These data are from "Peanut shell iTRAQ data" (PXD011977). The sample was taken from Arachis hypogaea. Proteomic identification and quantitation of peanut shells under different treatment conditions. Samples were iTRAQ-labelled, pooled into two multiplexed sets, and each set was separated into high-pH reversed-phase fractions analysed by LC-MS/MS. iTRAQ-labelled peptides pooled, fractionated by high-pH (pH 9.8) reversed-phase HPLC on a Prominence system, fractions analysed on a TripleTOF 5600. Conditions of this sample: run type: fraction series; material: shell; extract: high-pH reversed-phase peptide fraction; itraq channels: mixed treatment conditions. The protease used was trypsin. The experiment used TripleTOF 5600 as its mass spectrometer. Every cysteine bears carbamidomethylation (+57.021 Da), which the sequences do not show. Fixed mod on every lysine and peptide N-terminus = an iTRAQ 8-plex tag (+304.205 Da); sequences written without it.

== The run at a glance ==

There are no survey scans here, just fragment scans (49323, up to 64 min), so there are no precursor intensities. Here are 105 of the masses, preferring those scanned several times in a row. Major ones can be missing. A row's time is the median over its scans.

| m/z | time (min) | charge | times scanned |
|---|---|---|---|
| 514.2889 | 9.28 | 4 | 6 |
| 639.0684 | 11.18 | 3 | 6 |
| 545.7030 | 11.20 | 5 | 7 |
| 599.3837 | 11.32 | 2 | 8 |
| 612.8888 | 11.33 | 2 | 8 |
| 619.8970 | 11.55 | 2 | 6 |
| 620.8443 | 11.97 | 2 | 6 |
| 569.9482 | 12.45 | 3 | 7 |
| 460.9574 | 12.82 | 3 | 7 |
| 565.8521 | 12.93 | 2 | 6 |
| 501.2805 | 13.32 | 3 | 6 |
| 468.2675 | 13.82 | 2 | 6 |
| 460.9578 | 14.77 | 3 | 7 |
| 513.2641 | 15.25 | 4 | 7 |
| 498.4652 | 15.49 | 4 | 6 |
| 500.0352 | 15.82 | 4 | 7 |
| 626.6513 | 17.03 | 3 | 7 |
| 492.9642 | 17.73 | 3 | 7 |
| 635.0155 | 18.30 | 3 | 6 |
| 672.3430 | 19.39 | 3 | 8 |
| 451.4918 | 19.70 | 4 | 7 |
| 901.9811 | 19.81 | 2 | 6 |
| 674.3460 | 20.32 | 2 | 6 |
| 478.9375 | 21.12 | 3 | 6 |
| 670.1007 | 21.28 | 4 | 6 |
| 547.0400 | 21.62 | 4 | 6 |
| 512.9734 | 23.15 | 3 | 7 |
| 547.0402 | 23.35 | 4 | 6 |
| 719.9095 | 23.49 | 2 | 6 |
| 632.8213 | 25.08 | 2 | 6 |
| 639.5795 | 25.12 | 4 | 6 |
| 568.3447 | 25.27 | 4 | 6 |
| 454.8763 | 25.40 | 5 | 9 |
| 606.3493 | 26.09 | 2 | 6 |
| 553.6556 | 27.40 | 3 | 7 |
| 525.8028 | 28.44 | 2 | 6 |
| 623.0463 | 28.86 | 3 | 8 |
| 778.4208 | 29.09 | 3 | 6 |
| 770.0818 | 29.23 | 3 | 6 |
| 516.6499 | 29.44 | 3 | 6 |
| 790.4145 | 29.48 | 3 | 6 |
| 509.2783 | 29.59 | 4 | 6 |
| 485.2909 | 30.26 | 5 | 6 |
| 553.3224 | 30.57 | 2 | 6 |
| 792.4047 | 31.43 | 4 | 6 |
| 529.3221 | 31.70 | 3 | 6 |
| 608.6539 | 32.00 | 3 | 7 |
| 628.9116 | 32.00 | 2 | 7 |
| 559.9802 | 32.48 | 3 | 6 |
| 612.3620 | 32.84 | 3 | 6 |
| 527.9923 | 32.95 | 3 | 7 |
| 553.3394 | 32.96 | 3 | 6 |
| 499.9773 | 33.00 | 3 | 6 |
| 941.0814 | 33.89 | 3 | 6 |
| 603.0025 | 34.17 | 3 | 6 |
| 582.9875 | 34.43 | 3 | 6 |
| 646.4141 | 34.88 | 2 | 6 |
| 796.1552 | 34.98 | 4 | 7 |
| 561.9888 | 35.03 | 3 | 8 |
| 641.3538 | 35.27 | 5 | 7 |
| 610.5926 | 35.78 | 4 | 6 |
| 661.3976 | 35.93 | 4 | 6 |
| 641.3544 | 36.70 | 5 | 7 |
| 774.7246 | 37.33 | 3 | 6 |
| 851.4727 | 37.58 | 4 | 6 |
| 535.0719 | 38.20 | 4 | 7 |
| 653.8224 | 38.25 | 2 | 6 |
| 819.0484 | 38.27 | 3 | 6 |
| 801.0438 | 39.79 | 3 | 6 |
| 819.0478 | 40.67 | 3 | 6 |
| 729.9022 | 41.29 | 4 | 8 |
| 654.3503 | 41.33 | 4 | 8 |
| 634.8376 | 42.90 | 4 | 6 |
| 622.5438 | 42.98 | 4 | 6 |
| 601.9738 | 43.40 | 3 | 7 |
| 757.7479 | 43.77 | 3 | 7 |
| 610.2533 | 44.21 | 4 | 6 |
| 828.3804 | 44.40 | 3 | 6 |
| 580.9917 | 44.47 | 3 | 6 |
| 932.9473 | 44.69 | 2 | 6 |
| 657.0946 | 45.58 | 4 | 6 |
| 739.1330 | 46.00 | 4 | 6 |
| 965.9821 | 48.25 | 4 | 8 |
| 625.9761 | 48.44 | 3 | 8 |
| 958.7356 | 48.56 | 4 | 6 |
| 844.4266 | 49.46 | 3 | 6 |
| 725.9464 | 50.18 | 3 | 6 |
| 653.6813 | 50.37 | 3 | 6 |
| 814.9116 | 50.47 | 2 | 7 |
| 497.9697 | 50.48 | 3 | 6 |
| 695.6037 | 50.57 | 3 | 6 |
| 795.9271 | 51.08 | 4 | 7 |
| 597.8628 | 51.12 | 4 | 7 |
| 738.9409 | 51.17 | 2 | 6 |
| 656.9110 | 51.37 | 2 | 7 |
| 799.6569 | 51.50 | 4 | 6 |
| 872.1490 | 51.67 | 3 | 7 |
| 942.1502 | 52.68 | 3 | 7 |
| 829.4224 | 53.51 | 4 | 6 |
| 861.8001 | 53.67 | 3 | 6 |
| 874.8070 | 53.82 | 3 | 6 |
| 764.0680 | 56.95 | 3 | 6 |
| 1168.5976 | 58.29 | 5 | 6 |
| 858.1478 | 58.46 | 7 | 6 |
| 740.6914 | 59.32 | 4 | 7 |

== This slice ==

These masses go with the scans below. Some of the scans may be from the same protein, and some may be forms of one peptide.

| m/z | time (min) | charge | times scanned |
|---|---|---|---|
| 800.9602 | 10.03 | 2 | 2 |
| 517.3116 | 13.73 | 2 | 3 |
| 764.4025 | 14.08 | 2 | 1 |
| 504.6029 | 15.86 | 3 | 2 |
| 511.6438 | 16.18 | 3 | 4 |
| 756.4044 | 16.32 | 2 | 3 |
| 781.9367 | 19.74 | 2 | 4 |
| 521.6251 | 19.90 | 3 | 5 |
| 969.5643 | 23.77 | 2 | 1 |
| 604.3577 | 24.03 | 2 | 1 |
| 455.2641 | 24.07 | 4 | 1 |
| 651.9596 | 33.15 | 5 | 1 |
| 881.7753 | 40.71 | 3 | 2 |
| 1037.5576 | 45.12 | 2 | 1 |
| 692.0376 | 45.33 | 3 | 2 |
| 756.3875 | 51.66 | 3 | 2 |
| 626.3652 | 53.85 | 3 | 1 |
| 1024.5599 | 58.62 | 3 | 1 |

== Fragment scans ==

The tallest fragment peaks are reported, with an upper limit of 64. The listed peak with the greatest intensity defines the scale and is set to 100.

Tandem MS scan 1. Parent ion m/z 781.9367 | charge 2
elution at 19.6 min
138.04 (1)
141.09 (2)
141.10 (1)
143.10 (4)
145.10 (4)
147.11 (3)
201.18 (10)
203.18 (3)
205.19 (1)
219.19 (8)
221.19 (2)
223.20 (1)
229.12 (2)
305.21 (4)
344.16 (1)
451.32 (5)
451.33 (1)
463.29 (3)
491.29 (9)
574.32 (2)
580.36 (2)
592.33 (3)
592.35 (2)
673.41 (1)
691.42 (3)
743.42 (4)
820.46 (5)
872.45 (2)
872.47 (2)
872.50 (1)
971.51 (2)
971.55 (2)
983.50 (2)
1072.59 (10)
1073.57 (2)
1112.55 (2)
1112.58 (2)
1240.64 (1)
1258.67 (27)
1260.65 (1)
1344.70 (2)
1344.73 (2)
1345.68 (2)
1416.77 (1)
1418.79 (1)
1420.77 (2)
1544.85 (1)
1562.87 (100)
Top hit: WTVEYEK
ID confidence: 0.99
Source protein: Bet v I/Major latex protein domain-containing protein (Ahy_B08g090121, A0A444XZI9)
Fragment assignments: 305.21 (tag ion); 451.32 (y1+); 463.29 (a1+); 491.29 (b1+); 574.32 (b2-H2O+); 580.36 (y2+); 592.33 (b2+); 673.41 (b3-H2O+); 691.42 (b3+); 743.42 (y3+); 820.46 (b4+); 872.47 (y4+); 971.55 (y5+); 983.50 (b5+); 1072.59 (y6+); 1112.55 (b6+); 1562.87 (parent+)

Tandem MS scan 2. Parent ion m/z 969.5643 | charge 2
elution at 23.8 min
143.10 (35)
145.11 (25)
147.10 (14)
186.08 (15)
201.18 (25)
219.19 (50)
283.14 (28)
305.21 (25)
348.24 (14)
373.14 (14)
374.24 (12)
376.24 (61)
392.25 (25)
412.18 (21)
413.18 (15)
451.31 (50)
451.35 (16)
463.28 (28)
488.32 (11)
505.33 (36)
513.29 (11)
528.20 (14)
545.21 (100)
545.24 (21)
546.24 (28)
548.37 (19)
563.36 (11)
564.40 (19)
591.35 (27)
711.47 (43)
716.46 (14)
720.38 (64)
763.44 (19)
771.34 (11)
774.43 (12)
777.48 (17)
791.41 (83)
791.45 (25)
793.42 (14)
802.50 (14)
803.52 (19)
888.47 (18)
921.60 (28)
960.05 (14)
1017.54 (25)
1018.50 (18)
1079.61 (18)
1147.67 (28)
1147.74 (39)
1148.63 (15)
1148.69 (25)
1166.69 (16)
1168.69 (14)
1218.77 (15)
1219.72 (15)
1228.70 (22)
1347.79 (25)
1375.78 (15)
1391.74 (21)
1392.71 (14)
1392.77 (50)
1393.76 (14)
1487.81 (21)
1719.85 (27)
Top hit: ASQEAPEPIFIK
ID confidence: 0.99
Source protein: Bet v I/Major latex protein domain-containing protein (Ahy_A03g011044, A0A445DPE8)
Fragment assignments: 305.21 (tag ion); 463.28 (b2+); 564.40 (y2+); 591.35 (b3+); 711.47 (y3+); 720.38 (b4+); 791.41 (b5+); 888.47 (b6+); 921.60 (y5+); 1347.79 (y9+); 1487.81 (b11+)

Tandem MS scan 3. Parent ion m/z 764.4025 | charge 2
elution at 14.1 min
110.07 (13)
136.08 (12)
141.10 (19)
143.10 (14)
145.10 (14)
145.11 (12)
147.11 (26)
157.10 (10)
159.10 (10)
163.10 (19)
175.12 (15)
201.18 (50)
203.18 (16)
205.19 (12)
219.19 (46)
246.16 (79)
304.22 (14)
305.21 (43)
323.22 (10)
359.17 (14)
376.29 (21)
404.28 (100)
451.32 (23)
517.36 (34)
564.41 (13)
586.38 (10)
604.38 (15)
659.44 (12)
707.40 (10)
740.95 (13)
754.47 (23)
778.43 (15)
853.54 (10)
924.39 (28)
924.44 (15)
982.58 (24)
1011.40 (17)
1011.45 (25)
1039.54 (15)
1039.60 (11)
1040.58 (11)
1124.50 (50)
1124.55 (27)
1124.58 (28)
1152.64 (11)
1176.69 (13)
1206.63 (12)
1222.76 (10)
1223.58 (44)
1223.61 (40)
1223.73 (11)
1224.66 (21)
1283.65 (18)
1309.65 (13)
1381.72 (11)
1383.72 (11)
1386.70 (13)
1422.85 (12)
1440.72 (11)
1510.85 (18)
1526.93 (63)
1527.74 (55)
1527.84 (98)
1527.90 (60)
Top hit: VLSPYSSEDAR
ID confidence: 0.99
Source protein: a variant or close relative of Pyruvate dehydrogenase E1 component subunit beta (Ahy_A09g045115, A0A445BLL2)
Fragment assignments: 136.08 (immonium Y); 175.12 (y1+); 246.16 (y2+); 376.29 (a1+); 404.28 (b1+); 517.36 (b2+); 586.38 (b3-H2O+); 604.38 (b3+); 924.39 (y8+); 1011.45 (y9+); 1124.50 (y10+)

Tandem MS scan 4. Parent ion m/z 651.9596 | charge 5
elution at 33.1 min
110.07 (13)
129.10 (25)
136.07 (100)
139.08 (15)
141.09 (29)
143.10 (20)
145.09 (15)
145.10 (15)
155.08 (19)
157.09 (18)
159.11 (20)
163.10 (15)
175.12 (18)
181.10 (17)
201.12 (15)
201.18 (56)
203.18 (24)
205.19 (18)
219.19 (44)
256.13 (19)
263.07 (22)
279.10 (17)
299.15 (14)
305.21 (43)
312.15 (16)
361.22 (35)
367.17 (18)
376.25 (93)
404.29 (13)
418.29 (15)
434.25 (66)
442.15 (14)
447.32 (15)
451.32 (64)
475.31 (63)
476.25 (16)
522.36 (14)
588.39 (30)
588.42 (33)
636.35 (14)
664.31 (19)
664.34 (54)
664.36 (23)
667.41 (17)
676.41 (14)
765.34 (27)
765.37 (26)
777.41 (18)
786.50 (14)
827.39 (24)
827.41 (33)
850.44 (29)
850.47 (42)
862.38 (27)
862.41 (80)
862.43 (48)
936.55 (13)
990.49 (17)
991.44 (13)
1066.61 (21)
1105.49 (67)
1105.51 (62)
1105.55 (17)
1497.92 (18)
Top hit: ETEYYDVLGVSPTATEAEIKK
ID confidence: 0.90
Source protein: J domain-containing protein (Ahy_B06g085851, A0A444YVX1)
Fragment assignments: 136.07 (immonium Y); 305.21 (tag ion); 434.25 (b1+); 451.32 (y1+); 636.35 (a3+); 664.34 (b3+); 827.41 (b4+); 1105.49 (b6+); 1497.92 (y8+)

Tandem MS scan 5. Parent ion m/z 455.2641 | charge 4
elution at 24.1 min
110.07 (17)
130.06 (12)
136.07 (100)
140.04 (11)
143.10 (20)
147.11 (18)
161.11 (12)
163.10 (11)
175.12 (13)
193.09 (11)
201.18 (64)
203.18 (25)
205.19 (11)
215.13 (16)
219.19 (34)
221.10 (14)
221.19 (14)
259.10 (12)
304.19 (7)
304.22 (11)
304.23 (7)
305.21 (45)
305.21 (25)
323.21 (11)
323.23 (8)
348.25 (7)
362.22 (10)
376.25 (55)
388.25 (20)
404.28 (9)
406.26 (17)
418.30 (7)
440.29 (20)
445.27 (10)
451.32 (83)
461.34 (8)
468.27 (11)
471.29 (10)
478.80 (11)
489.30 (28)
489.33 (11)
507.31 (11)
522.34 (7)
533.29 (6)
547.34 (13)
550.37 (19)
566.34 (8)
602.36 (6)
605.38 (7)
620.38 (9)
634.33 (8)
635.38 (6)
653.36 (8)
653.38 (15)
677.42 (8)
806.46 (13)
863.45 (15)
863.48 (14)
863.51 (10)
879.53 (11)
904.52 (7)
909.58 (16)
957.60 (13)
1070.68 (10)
Top hit: TTLGEGYELVK
ID confidence: 0.99
Source protein: Bet v I/Major latex protein domain-containing protein (Ahy_A03g011044, A0A445DPE8)
Fragment assignments: 136.07 (immonium Y); 388.25 (y4-NH3++); 406.26 (b1+); 451.32 (y1+); 489.30 (b2-H2O+); 507.31 (b2+); 677.42 (b4+); 806.46 (b5+); 863.48 (b6+)

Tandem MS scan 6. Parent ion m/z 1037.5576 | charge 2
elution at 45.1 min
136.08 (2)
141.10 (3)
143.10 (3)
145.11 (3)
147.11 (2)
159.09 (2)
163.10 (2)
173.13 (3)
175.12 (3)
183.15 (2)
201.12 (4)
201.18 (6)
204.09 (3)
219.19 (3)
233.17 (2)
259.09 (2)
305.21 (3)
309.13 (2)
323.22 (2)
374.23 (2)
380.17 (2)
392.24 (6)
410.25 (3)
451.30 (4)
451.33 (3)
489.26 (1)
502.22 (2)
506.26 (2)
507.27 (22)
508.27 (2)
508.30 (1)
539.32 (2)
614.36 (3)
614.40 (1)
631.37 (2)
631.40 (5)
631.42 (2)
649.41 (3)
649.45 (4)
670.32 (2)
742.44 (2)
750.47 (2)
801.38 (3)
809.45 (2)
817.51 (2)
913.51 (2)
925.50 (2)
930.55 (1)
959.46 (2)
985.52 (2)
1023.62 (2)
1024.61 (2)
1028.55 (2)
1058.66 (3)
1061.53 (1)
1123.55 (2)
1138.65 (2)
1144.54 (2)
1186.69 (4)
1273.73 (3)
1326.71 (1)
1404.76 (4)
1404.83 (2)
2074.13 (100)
Top hit: SN[+0.9840]YMSAGQISVPIVFR
ID confidence: 0.99
Source protein: Pyruvate dehydrogenase E1 component subunit beta (Ahy_A09g045115, A0A445BLL2)
Fragment assignments: 136.08 (immonium Y); 175.12 (y1+); 392.24 (b1+); 489.26 (b2-H2O+); 507.27 (b2+); 614.36 (y5-NH3+); 631.40 (y5+); 670.32 (b3+); 801.38 (b4+); 817.51 (y7+); 959.46 (b6+); 1028.55 (parent-H2O++); 1058.66 (y9+); 1144.54 (b8+); 1186.69 (y11+); 1273.73 (y12+); 1404.76 (y13+)

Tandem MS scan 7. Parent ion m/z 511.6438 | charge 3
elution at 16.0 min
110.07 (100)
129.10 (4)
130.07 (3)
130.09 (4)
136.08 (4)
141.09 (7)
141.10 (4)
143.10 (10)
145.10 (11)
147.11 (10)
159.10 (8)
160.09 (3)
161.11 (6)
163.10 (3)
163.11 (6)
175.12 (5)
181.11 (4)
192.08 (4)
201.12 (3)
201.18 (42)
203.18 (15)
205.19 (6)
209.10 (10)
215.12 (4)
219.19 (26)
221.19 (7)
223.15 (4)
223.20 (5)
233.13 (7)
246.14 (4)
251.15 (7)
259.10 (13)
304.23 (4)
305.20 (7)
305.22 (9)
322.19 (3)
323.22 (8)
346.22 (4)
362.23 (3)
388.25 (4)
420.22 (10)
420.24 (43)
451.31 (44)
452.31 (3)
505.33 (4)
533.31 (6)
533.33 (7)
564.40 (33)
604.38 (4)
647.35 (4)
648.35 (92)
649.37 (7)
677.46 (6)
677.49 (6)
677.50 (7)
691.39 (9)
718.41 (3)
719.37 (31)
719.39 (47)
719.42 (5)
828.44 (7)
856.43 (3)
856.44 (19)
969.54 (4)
Top hit: DIDAHLLK
ID confidence: 0.90
Also possible: DIDAHLIK 0.05
Leucine and isoleucine cannot be told apart here.
Source protein: a variant or close relative of Bet v I/Major latex protein domain-containing protein (Ahy_B08g090121, A0A444XZI9)
Fragment assignments under the best match: 110.07 (immonium H); 181.11 (internal AH-CO); 209.10 (internal AH); 251.15 (internal HL); 322.19 (internal AHL); 420.24 (b1+); 451.31 (y1+); 505.33 (a2+); 533.33 (b2+); 564.40 (y2+); 648.35 (b3+); 677.49 (y3+); 691.39 (a4+); 719.39 (b4+); 856.44 (b5+); 969.54 (b6+)

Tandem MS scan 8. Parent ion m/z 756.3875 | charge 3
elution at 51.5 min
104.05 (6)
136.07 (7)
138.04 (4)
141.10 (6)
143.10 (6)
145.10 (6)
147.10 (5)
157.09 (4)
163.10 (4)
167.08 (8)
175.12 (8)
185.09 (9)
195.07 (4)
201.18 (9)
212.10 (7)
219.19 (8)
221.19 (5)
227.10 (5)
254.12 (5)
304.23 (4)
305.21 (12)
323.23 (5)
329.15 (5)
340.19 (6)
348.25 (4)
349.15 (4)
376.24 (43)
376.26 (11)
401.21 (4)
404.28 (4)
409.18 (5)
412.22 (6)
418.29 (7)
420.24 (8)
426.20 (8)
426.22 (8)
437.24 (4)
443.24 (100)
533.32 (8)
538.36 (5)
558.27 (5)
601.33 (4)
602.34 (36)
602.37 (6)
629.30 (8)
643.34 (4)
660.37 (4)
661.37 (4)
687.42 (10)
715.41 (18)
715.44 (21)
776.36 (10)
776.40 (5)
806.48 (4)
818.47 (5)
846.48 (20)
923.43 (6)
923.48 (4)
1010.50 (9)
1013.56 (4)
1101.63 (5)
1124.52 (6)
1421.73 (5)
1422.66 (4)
Top hit: APEIMPSINSFFADPNRG
ID confidence: 0.99
Source protein: NADH-ubiquinone reductase complex 1 MLRQ subunit (Ahy_A05g022368, A0A445D0J2)
Fragment assignments: 104.05 (immonium M); 227.10 (internal PE); 340.19 (internal PEI); 348.25 (a1+); 349.15 (internal NSF); 376.24 (b1+); 443.24 (y4+); 558.27 (y5+); 602.34 (b3+); 629.30 (y6+); 715.44 (b4+); 776.36 (y7+); 818.47 (a5+); 846.48 (b5+); 923.43 (y8+); 1124.52 (y10+)

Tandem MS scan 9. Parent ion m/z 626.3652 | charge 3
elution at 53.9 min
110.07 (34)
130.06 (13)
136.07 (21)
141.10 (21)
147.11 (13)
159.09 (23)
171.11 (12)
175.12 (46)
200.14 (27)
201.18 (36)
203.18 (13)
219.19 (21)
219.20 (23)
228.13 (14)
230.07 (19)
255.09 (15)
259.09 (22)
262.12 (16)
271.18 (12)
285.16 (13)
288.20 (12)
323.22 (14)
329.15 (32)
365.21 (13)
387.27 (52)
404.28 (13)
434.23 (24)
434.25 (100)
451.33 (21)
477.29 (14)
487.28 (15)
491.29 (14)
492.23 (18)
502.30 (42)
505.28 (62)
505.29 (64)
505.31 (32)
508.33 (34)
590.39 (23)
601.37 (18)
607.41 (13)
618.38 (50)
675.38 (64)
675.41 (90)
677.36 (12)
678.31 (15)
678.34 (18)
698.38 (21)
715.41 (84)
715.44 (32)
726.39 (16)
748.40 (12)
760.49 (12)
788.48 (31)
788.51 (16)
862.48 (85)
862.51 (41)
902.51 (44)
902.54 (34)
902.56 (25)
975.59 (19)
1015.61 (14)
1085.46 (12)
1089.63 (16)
Top hit: EALGLNLFNVDVIR
ID confidence: 0.99
Source protein: Inositol-tetrakisphosphate 1-kinase (Ahy_A01g001989, A0A445EPW6)
Fragment assignments: 171.11 (internal LG); 175.12 (y1+); 271.18 (y2-NH3+); 285.16 (internal GLN); 288.20 (y2+); 329.15 (internal NVD); 387.27 (y3+); 434.25 (b1+); 477.29 (a2+); 487.28 (b2-H2O+); 502.30 (y4+); 505.29 (b2+); 590.39 (a3+); 601.37 (y5+); 618.38 (b3+); 675.41 (b4+); 698.38 (y6-NH3+); 715.41 (y6+); 760.49 (a5+); 788.48 (b5+); 862.48 (y7+); 902.54 (b6+); 1015.61 (b7+); 1089.63 (y9+)

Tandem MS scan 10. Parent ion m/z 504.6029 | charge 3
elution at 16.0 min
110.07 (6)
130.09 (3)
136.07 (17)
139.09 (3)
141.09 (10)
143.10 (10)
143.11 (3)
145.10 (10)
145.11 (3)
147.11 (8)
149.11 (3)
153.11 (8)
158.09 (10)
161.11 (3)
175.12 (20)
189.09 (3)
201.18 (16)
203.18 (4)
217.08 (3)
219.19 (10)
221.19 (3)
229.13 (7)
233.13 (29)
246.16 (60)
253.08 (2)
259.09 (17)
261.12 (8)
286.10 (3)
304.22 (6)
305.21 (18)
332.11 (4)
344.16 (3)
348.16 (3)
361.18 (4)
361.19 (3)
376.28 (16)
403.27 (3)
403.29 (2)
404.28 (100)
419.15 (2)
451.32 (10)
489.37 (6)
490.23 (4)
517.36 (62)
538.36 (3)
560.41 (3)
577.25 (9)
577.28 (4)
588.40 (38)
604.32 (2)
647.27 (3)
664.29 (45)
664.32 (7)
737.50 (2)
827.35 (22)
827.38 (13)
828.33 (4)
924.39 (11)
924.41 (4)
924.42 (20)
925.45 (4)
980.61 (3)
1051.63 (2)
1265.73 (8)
Top hit: VLAPYSSEDAR
ID confidence: 0.99
Source protein: Pyruvate dehydrogenase E1 component subunit beta (Ahy_A09g045115, A0A445BLL2)
Fragment assignments: 136.07 (immonium Y); 158.09 (y1-NH3+); 175.12 (y1+); 189.09 (internal SE-CO); 217.08 (internal SE); 229.13 (y2-NH3+); 233.13 (internal PY-CO); 246.16 (y2+); 261.12 (internal PY); 305.21 (tag ion); 332.11 (internal SED); 344.16 (y3-NH3+); 348.16 (internal PYS); 361.18 (y3+); 376.28 (a1+); 404.28 (b1+); 489.37 (a2+); 490.23 (y4+); 517.36 (b2+); 560.41 (a3+); 577.25 (y5+); 588.40 (b3+); 647.27 (y6-NH3+); 664.29 (y6+); 827.35 (y7+); 924.41 (y8+)

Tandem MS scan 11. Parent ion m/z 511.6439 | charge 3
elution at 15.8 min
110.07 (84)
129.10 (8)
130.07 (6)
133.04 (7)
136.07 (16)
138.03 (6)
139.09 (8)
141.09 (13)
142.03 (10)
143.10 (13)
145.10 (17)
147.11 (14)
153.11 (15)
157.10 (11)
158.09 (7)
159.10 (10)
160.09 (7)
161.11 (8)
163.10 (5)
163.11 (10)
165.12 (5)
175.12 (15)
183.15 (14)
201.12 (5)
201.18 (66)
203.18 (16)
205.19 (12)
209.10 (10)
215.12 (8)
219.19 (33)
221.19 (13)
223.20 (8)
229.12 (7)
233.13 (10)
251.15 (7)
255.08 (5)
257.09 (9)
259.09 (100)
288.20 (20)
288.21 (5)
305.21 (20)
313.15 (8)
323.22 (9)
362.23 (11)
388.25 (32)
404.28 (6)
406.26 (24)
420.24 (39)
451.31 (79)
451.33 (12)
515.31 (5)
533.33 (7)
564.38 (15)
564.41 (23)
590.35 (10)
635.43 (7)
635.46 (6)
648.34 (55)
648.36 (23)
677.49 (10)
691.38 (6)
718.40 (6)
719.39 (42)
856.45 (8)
The same precursor as scan 7 and at about the same time. Recurring here: that scan's b1+, b2+, b4+, b5+, y1+, y2+ and y3+.
Top hit: DIDAHLLK
ID confidence: 0.90
Also possible: DIDAHLIK 0.05
Leucine and isoleucine cannot be told apart here.
Source protein: a variant or close relative of Bet v I/Major latex protein domain-containing protein (Ahy_B08g090121, A0A444XZI9)
Fragment assignments under the best match: 110.07 (immonium H); 420.24 (b1+); 451.31 (y1+); 515.31 (b2-H2O+); 533.33 (b2+); 564.41 (y2+); 677.49 (y3+); 719.39 (b4+); 856.45 (b5+)

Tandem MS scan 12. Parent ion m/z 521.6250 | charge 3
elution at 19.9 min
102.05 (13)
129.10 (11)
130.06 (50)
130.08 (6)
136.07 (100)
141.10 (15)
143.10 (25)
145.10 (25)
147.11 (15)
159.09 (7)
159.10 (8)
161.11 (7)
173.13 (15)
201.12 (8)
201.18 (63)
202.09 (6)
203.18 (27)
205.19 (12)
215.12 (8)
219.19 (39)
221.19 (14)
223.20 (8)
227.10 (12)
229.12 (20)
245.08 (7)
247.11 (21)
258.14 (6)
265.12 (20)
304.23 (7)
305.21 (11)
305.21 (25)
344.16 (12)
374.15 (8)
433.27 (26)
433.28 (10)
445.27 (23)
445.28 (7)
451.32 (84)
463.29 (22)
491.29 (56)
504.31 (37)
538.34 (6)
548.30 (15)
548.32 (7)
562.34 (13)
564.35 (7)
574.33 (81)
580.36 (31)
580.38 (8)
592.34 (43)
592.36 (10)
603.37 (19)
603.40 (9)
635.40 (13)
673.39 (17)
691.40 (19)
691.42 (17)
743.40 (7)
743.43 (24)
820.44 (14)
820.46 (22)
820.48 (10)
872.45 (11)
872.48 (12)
Same neutral mass as scan 1, in a different charge state and at about the same time. Shared peaks include that scan's b1+, b2+, b3+, b4+, y1+, y2+, y3+ and y4+.
Top hit: WTVEYEK
ID confidence: 0.98
Source protein: Bet v I/Major latex protein domain-containing protein (Ahy_B08g090121, A0A444XZI9)
Fragment assignments: 136.07 (immonium Y); 159.09 (immonium W); 173.13 (internal TV-CO); 201.12 (internal TV); 229.12 (internal VE); 305.21 (tag ion); 451.32 (y1+); 463.29 (a1+); 491.29 (b1+); 562.34 (y2-H2O+); 564.35 (a2+); 574.33 (b2-H2O+); 580.36 (y2+); 592.34 (b2+); 673.39 (b3-H2O+); 691.42 (b3+); 743.43 (y3+); 820.46 (b4+); 872.48 (y4+)

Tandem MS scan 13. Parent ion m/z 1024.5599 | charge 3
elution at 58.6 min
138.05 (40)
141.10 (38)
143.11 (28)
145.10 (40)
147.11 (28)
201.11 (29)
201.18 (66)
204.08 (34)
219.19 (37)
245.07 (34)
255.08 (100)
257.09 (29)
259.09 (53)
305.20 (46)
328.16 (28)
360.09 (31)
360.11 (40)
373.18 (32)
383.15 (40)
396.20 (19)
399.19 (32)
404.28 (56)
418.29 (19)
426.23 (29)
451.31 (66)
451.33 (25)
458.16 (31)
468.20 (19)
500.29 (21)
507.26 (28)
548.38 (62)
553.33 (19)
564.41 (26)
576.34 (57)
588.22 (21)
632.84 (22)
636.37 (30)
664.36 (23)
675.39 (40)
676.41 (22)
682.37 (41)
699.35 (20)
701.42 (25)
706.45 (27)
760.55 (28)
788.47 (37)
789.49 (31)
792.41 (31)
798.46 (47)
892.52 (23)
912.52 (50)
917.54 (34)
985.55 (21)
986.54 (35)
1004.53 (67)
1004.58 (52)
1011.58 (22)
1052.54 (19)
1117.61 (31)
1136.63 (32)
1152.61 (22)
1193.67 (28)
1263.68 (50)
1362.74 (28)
Top hit: VGDVIESMQVVSGLDNLVNPSYK
ID confidence: 0.99
Source protein: peptidylprolyl isomerase (Ahy_B05g075808, A0A444Z235)
Fragment assignments: 404.28 (b1+); 451.31 (y1+); 576.34 (b3+); 675.39 (b4+); 701.42 (y3+); 788.47 (b5+); 798.46 (y4+); 912.52 (y5+); 917.54 (b6+); 986.54 (b7-H2O+); 1011.58 (y6+); 1117.61 (b8-H2O+); 1263.68 (b9+); 1362.74 (b10+)

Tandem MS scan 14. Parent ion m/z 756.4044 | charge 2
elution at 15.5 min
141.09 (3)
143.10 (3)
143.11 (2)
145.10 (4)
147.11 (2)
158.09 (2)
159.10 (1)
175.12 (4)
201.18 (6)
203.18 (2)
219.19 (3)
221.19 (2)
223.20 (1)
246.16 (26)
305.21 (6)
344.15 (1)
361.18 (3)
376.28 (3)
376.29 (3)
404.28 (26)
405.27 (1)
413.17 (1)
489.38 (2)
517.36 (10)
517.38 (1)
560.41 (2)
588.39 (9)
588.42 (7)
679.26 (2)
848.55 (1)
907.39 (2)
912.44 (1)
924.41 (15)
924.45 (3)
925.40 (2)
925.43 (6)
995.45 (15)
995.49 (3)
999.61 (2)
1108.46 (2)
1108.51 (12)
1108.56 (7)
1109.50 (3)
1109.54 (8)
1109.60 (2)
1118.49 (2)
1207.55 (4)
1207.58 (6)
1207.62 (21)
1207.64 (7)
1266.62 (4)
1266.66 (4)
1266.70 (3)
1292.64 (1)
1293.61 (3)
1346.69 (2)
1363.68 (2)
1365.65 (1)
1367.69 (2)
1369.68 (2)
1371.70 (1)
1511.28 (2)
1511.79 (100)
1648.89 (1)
The same neutral mass as scan 10, in a different charge state. Recurring here: scan 10's b1+, b2+, b3+, y1+, y2+, y3+ and y8+.
Top hit: VLAPYSSEDAR
ID confidence: 0.99
Source protein: Pyruvate dehydrogenase E1 component subunit beta (Ahy_A09g045115, A0A445BLL2)
Fragment assignments: 158.09 (y1-NH3+); 175.12 (y1+); 246.16 (y2+); 344.15 (y3-NH3+); 361.18 (y3+); 376.29 (a1+); 404.28 (b1+); 517.36 (b2+); 560.41 (a3+); 588.39 (b3+); 679.26 (internal PYSSED); 907.39 (y8-NH3+); 924.41 (y8+); 995.45 (y9+); 1108.51 (y10+); 1266.66 (b9+); 1511.79 (parent+)

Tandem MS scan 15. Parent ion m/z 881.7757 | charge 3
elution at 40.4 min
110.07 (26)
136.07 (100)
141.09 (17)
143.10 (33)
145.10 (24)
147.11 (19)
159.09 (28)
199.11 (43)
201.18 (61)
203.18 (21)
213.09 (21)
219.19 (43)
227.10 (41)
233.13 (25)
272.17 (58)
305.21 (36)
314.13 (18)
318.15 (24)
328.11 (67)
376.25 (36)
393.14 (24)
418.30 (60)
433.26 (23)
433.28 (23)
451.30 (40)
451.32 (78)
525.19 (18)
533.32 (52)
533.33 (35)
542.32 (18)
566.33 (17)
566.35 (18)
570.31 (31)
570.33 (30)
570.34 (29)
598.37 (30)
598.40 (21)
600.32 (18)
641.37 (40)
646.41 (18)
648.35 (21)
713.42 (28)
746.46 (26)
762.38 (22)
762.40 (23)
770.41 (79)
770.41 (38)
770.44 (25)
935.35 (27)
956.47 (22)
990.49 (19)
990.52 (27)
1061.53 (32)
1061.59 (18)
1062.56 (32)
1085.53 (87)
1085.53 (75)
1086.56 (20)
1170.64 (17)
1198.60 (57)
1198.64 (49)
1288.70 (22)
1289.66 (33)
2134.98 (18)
Top hit: IN[+0.9840]DNVEAPYGYM[+15.9949]ELFDK
ID confidence: 0.98
Source protein: Bet v I/Major latex protein domain-containing protein (Ahy_B08g090121, A0A444XZI9)
Fragment assignments: 136.07 (immonium Y); 318.15 (internal PYG); 418.30 (b1+); 451.32 (y1+); 533.32 (b2+); 566.35 (y2+); 648.35 (b3+); 713.42 (y3+); 762.40 (b4+); 990.52 (b6+); 1061.53 (b7+); 1085.53 (y6-NH3+)

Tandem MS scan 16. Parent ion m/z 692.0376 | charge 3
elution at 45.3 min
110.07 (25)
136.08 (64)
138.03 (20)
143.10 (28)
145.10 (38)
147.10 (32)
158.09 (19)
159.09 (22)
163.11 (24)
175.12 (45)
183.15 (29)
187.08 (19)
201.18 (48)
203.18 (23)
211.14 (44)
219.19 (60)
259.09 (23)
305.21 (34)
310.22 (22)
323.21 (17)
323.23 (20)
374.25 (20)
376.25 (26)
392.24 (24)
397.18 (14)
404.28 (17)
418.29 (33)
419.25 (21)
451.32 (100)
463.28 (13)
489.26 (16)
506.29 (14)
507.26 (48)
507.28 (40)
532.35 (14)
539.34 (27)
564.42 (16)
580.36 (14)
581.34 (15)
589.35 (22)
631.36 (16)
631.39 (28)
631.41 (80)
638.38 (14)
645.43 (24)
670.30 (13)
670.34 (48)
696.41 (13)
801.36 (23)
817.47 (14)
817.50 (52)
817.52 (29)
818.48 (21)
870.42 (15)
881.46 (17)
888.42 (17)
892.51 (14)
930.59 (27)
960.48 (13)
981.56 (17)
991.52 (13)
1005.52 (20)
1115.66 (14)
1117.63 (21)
The same neutral mass as scan 6, at another charge and at about the same time. The peaks in common include that scan's b1+, b2+, b4+, y1+, y5+ and y7+.
Top hit: SN[+0.9840]YMSAGQISVPIVFR
ID confidence: 0.99
Source protein: Pyruvate dehydrogenase E1 component subunit beta (Ahy_A09g045115, A0A445BLL2)
Fragment assignments: 136.08 (immonium Y); 158.09 (y1-NH3+); 175.12 (y1+); 305.21 (tag ion); 392.24 (b1+); 489.26 (b2-H2O+); 507.28 (b2+); 631.39 (y5+); 670.34 (b3+); 801.36 (b4+); 817.50 (y7+); 888.42 (b5+); 930.59 (y8+); 1115.66 (y10+)

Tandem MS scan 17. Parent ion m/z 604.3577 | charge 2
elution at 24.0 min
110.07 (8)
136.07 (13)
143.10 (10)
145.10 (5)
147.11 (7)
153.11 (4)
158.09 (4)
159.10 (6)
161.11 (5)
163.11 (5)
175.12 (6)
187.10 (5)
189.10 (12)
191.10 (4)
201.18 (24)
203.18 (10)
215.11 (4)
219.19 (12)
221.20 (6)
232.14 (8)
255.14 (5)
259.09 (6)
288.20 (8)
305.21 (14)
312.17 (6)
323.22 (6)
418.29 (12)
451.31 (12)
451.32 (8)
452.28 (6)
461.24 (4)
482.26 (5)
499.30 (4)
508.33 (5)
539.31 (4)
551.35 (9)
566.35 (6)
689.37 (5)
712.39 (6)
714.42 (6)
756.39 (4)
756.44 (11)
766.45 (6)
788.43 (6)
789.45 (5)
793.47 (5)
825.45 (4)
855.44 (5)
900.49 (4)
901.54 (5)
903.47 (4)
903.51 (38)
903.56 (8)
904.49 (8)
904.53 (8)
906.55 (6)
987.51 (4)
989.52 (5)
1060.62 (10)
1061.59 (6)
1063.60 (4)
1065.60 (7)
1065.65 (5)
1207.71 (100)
Top hit: FSAVGLGPR
ID confidence: 0.90
Source protein: Thylakoid lumenal 29 kDa protein, chloroplastic (Ahy_B07g086175, A0A444Y967)
Fragment assignments: 158.09 (y1-NH3+); 175.12 (y1+); 255.14 (y2-NH3+); 312.17 (y3-NH3+); 452.28 (b1+); 499.30 (y5+); 539.31 (b2+); 756.44 (y8+); 766.45 (b5+); 1207.71 (parent+)

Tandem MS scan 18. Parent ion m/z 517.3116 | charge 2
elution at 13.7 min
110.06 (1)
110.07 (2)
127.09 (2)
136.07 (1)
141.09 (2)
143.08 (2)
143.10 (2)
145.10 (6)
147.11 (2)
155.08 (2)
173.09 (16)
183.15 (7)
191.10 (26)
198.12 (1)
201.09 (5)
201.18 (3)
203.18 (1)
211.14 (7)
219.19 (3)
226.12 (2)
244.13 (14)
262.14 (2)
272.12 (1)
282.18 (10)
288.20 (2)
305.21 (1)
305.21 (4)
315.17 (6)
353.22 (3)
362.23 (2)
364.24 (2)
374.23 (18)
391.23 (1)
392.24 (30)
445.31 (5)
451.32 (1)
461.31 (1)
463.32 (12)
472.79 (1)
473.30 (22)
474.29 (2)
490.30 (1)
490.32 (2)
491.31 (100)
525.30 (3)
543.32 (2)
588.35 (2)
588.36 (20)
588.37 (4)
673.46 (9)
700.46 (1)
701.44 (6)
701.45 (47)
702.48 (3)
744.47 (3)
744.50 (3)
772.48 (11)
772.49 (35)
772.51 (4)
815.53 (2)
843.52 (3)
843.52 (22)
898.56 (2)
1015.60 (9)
Top hit: SVPLAATA
ID confidence: 0.99
Source protein: Pyruvate dehydrogenase E1 component subunit beta (Ahy_A09g045115, A0A445BLL2)
Fragment assignments: 143.08 (internal AA); 173.09 (y2-H2O+); 183.15 (internal PL-CO); 191.10 (y2+); 211.14 (internal PL); 244.13 (y3-H2O+); 262.14 (y3+); 282.18 (internal PLA); 305.21 (tag ion); 315.17 (y4-H2O+); 353.22 (internal PLAA); 364.24 (a1+); 392.24 (b1+); 463.32 (a2+); 473.30 (b2-H2O+); 491.31 (b2+); 525.30 (y6-H2O+); 543.32 (y6+); 588.36 (b3+); 673.46 (a4+); 701.45 (b4+); 772.49 (b5+); 815.53 (a6+); 843.52 (b6+)

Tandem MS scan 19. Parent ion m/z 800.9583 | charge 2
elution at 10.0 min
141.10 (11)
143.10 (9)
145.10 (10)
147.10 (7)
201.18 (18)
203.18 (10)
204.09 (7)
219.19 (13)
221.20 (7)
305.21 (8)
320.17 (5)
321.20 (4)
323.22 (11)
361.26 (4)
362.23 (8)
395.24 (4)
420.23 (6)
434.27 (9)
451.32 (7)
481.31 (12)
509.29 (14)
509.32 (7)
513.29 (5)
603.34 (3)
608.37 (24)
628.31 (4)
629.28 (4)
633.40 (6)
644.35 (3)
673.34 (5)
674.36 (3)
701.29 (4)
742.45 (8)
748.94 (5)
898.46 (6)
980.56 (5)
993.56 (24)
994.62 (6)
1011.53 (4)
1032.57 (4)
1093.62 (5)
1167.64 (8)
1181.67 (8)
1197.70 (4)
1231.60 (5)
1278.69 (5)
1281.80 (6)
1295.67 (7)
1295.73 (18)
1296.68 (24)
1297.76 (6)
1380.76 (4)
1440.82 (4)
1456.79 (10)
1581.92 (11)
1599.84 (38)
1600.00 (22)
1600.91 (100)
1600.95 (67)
Top hit: no reliable match

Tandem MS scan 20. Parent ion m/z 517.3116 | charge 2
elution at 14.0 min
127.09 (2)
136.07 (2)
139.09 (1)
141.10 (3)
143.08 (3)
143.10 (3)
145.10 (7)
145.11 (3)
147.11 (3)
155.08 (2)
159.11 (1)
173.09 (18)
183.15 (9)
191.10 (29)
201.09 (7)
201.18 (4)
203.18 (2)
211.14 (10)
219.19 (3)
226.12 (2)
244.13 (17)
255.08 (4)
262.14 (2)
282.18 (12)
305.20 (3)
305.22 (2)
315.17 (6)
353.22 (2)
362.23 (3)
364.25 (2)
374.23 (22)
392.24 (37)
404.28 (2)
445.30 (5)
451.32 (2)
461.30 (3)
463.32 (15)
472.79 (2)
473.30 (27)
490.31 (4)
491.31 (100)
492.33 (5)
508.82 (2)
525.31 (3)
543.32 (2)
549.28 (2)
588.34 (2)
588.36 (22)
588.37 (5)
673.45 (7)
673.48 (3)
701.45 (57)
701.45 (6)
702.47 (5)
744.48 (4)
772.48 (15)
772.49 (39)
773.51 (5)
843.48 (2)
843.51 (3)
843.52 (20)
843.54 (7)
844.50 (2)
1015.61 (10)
Same precursor as scan 18 and at about the same time. Recurring here: that scan's b2+, b3+, b4+, b5+, b6+, y2+, y3+ and y6+.
Top hit: SVPLAATA
ID confidence: 0.99
Source protein: Pyruvate dehydrogenase E1 component subunit beta (Ahy_A09g045115, A0A445BLL2)
Fragment assignments: 143.08 (internal AA); 173.09 (y2-H2O+); 183.15 (internal PL-CO); 191.10 (y2+); 211.14 (internal PL); 244.13 (y3-H2O+); 262.14 (y3+); 282.18 (internal PLA); 315.17 (y4-H2O+); 353.22 (internal PLAA); 364.25 (a1+); 392.24 (b1+); 463.32 (a2+); 473.30 (b2-H2O+); 491.31 (b2+); 525.31 (y6-H2O+); 543.32 (y6+); 588.37 (b3+); 673.45 (a4+); 701.45 (b4+); 772.49 (b5+); 843.52 (b6+)

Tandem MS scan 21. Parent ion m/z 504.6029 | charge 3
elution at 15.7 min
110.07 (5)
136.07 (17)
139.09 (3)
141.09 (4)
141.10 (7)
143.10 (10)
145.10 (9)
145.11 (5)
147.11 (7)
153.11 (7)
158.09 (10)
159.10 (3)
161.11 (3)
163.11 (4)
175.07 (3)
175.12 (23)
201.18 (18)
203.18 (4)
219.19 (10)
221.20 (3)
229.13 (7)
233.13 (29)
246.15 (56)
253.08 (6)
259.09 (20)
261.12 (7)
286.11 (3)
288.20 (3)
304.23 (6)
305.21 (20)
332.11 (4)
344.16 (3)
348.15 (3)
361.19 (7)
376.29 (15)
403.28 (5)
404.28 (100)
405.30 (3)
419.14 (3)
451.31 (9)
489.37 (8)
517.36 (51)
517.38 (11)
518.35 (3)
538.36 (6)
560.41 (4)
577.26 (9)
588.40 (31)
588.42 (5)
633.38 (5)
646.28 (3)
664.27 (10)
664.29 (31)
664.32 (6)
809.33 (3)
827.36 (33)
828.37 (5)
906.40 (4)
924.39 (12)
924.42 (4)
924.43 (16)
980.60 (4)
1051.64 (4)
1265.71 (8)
The same precursor as scan 10 and at about the same time. The peaks in common include scan 10's b3+, y1+, y2+, y3+, y5+, y6+, y7+ and y8+.
Top hit: VLAPYSSEDAR
ID confidence: 0.99
Source protein: Pyruvate dehydrogenase E1 component subunit beta (Ahy_A09g045115, A0A445BLL2)
Fragment assignments: 136.07 (immonium Y); 158.09 (y1-NH3+); 175.12 (y1+); 229.13 (y2-NH3+); 233.13 (internal PY-CO); 246.15 (y2+); 261.12 (internal PY); 332.11 (internal SED); 344.16 (y3-NH3+); 361.19 (y3+); 376.29 (a1+); 404.28 (b1+); 489.37 (a2+); 517.36 (b2+); 560.41 (a3+); 577.26 (y5+); 588.40 (b3+); 646.28 (y6-H2O+); 664.29 (y6+); 809.33 (y7-H2O+); 827.36 (y7+); 906.40 (y8-H2O+); 924.42 (y8+)

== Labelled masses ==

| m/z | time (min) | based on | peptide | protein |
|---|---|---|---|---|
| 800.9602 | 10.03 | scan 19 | no label | - |
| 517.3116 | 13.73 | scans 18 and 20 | SVPLAATA | Pyruvate dehydrogenase E1 component subunit beta (A0A445BLL2) |
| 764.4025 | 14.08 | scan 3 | VLSPYSSEDAR | a variant or close relative of Pyruvate dehydrogenase E1 component subunit beta (A0A445BLL2) |
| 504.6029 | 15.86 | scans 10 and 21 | VLAPYSSEDAR | Pyruvate dehydrogenase E1 component subunit beta (A0A445BLL2) |
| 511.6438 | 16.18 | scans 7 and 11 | DIDAHLLK | a variant or close relative of Bet v I/Major latex protein domain-containing protein (A0A444XZI9) |
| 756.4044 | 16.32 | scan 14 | VLAPYSSEDAR | Pyruvate dehydrogenase E1 component subunit beta (A0A445BLL2) |
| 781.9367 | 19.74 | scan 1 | WTVEYEK | Bet v I/Major latex protein domain-containing protein (A0A444XZI9) |
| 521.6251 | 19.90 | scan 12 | WTVEYEK | Bet v I/Major latex protein domain-containing protein (A0A444XZI9) |
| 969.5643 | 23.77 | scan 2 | ASQEAPEPIFIK | Bet v I/Major latex protein domain-containing protein (A0A445DPE8) |
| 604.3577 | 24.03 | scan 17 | FSAVGLGPR | Thylakoid lumenal 29 kDa protein, chloroplastic (A0A444Y967) |
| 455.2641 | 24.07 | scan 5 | TTLGEGYELVK | Bet v I/Major latex protein domain-containing protein (A0A445DPE8) |
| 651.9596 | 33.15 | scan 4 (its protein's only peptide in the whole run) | ETEYYDVLGVSPTATEAEIKK | J domain-containing protein (A0A444YVX1) (rests on one peptide) |
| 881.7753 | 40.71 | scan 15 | IN[+0.9840]DNVEAPYGYM[+15.9949]ELFDK | Bet v I/Major latex protein domain-containing protein (A0A444XZI9) |
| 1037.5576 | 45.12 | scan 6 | SN[+0.9840]YMSAGQISVPIVFR | Pyruvate dehydrogenase E1 component subunit beta (A0A445BLL2) |
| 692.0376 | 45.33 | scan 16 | SN[+0.9840]YMSAGQISVPIVFR | Pyruvate dehydrogenase E1 component subunit beta (A0A445BLL2) |
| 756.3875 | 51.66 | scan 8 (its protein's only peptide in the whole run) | APEIMPSINSFFADPNRG | NADH-ubiquinone reductase complex 1 MLRQ subunit (A0A445D0J2) (rests on one peptide) |
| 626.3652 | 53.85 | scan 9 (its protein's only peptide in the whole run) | EALGLNLFNVDVIR | Inositol-tetrakisphosphate 1-kinase (A0A445EPW6) (rests on one peptide) |
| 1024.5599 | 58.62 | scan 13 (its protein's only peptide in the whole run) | VGDVIESMQVVSGLDNLVNPSYK | peptidylprolyl isomerase (A0A444Z235) (rests on one peptide) |

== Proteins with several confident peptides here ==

- Scans 1, 7, 11, 12 and 15: 3 peptides of Bet v I/Major latex protein domain-containing protein (Ahy_B08g090121, A0A444XZI9) or of its close relatives.
- Scans 2 and 5: 2 peptides of Bet v I/Major latex protein domain-containing protein (Ahy_A03g011044, A0A445DPE8). These scans cover residues 59-69 and 127-138 of its 155 residues.
- Scans 3, 6, 10, 14, 16, 18, 20 and 21: 4 peptides of Pyruvate dehydrogenase E1 component subunit beta (Ahy_A09g045115, A0A445BLL2) or of its close relatives.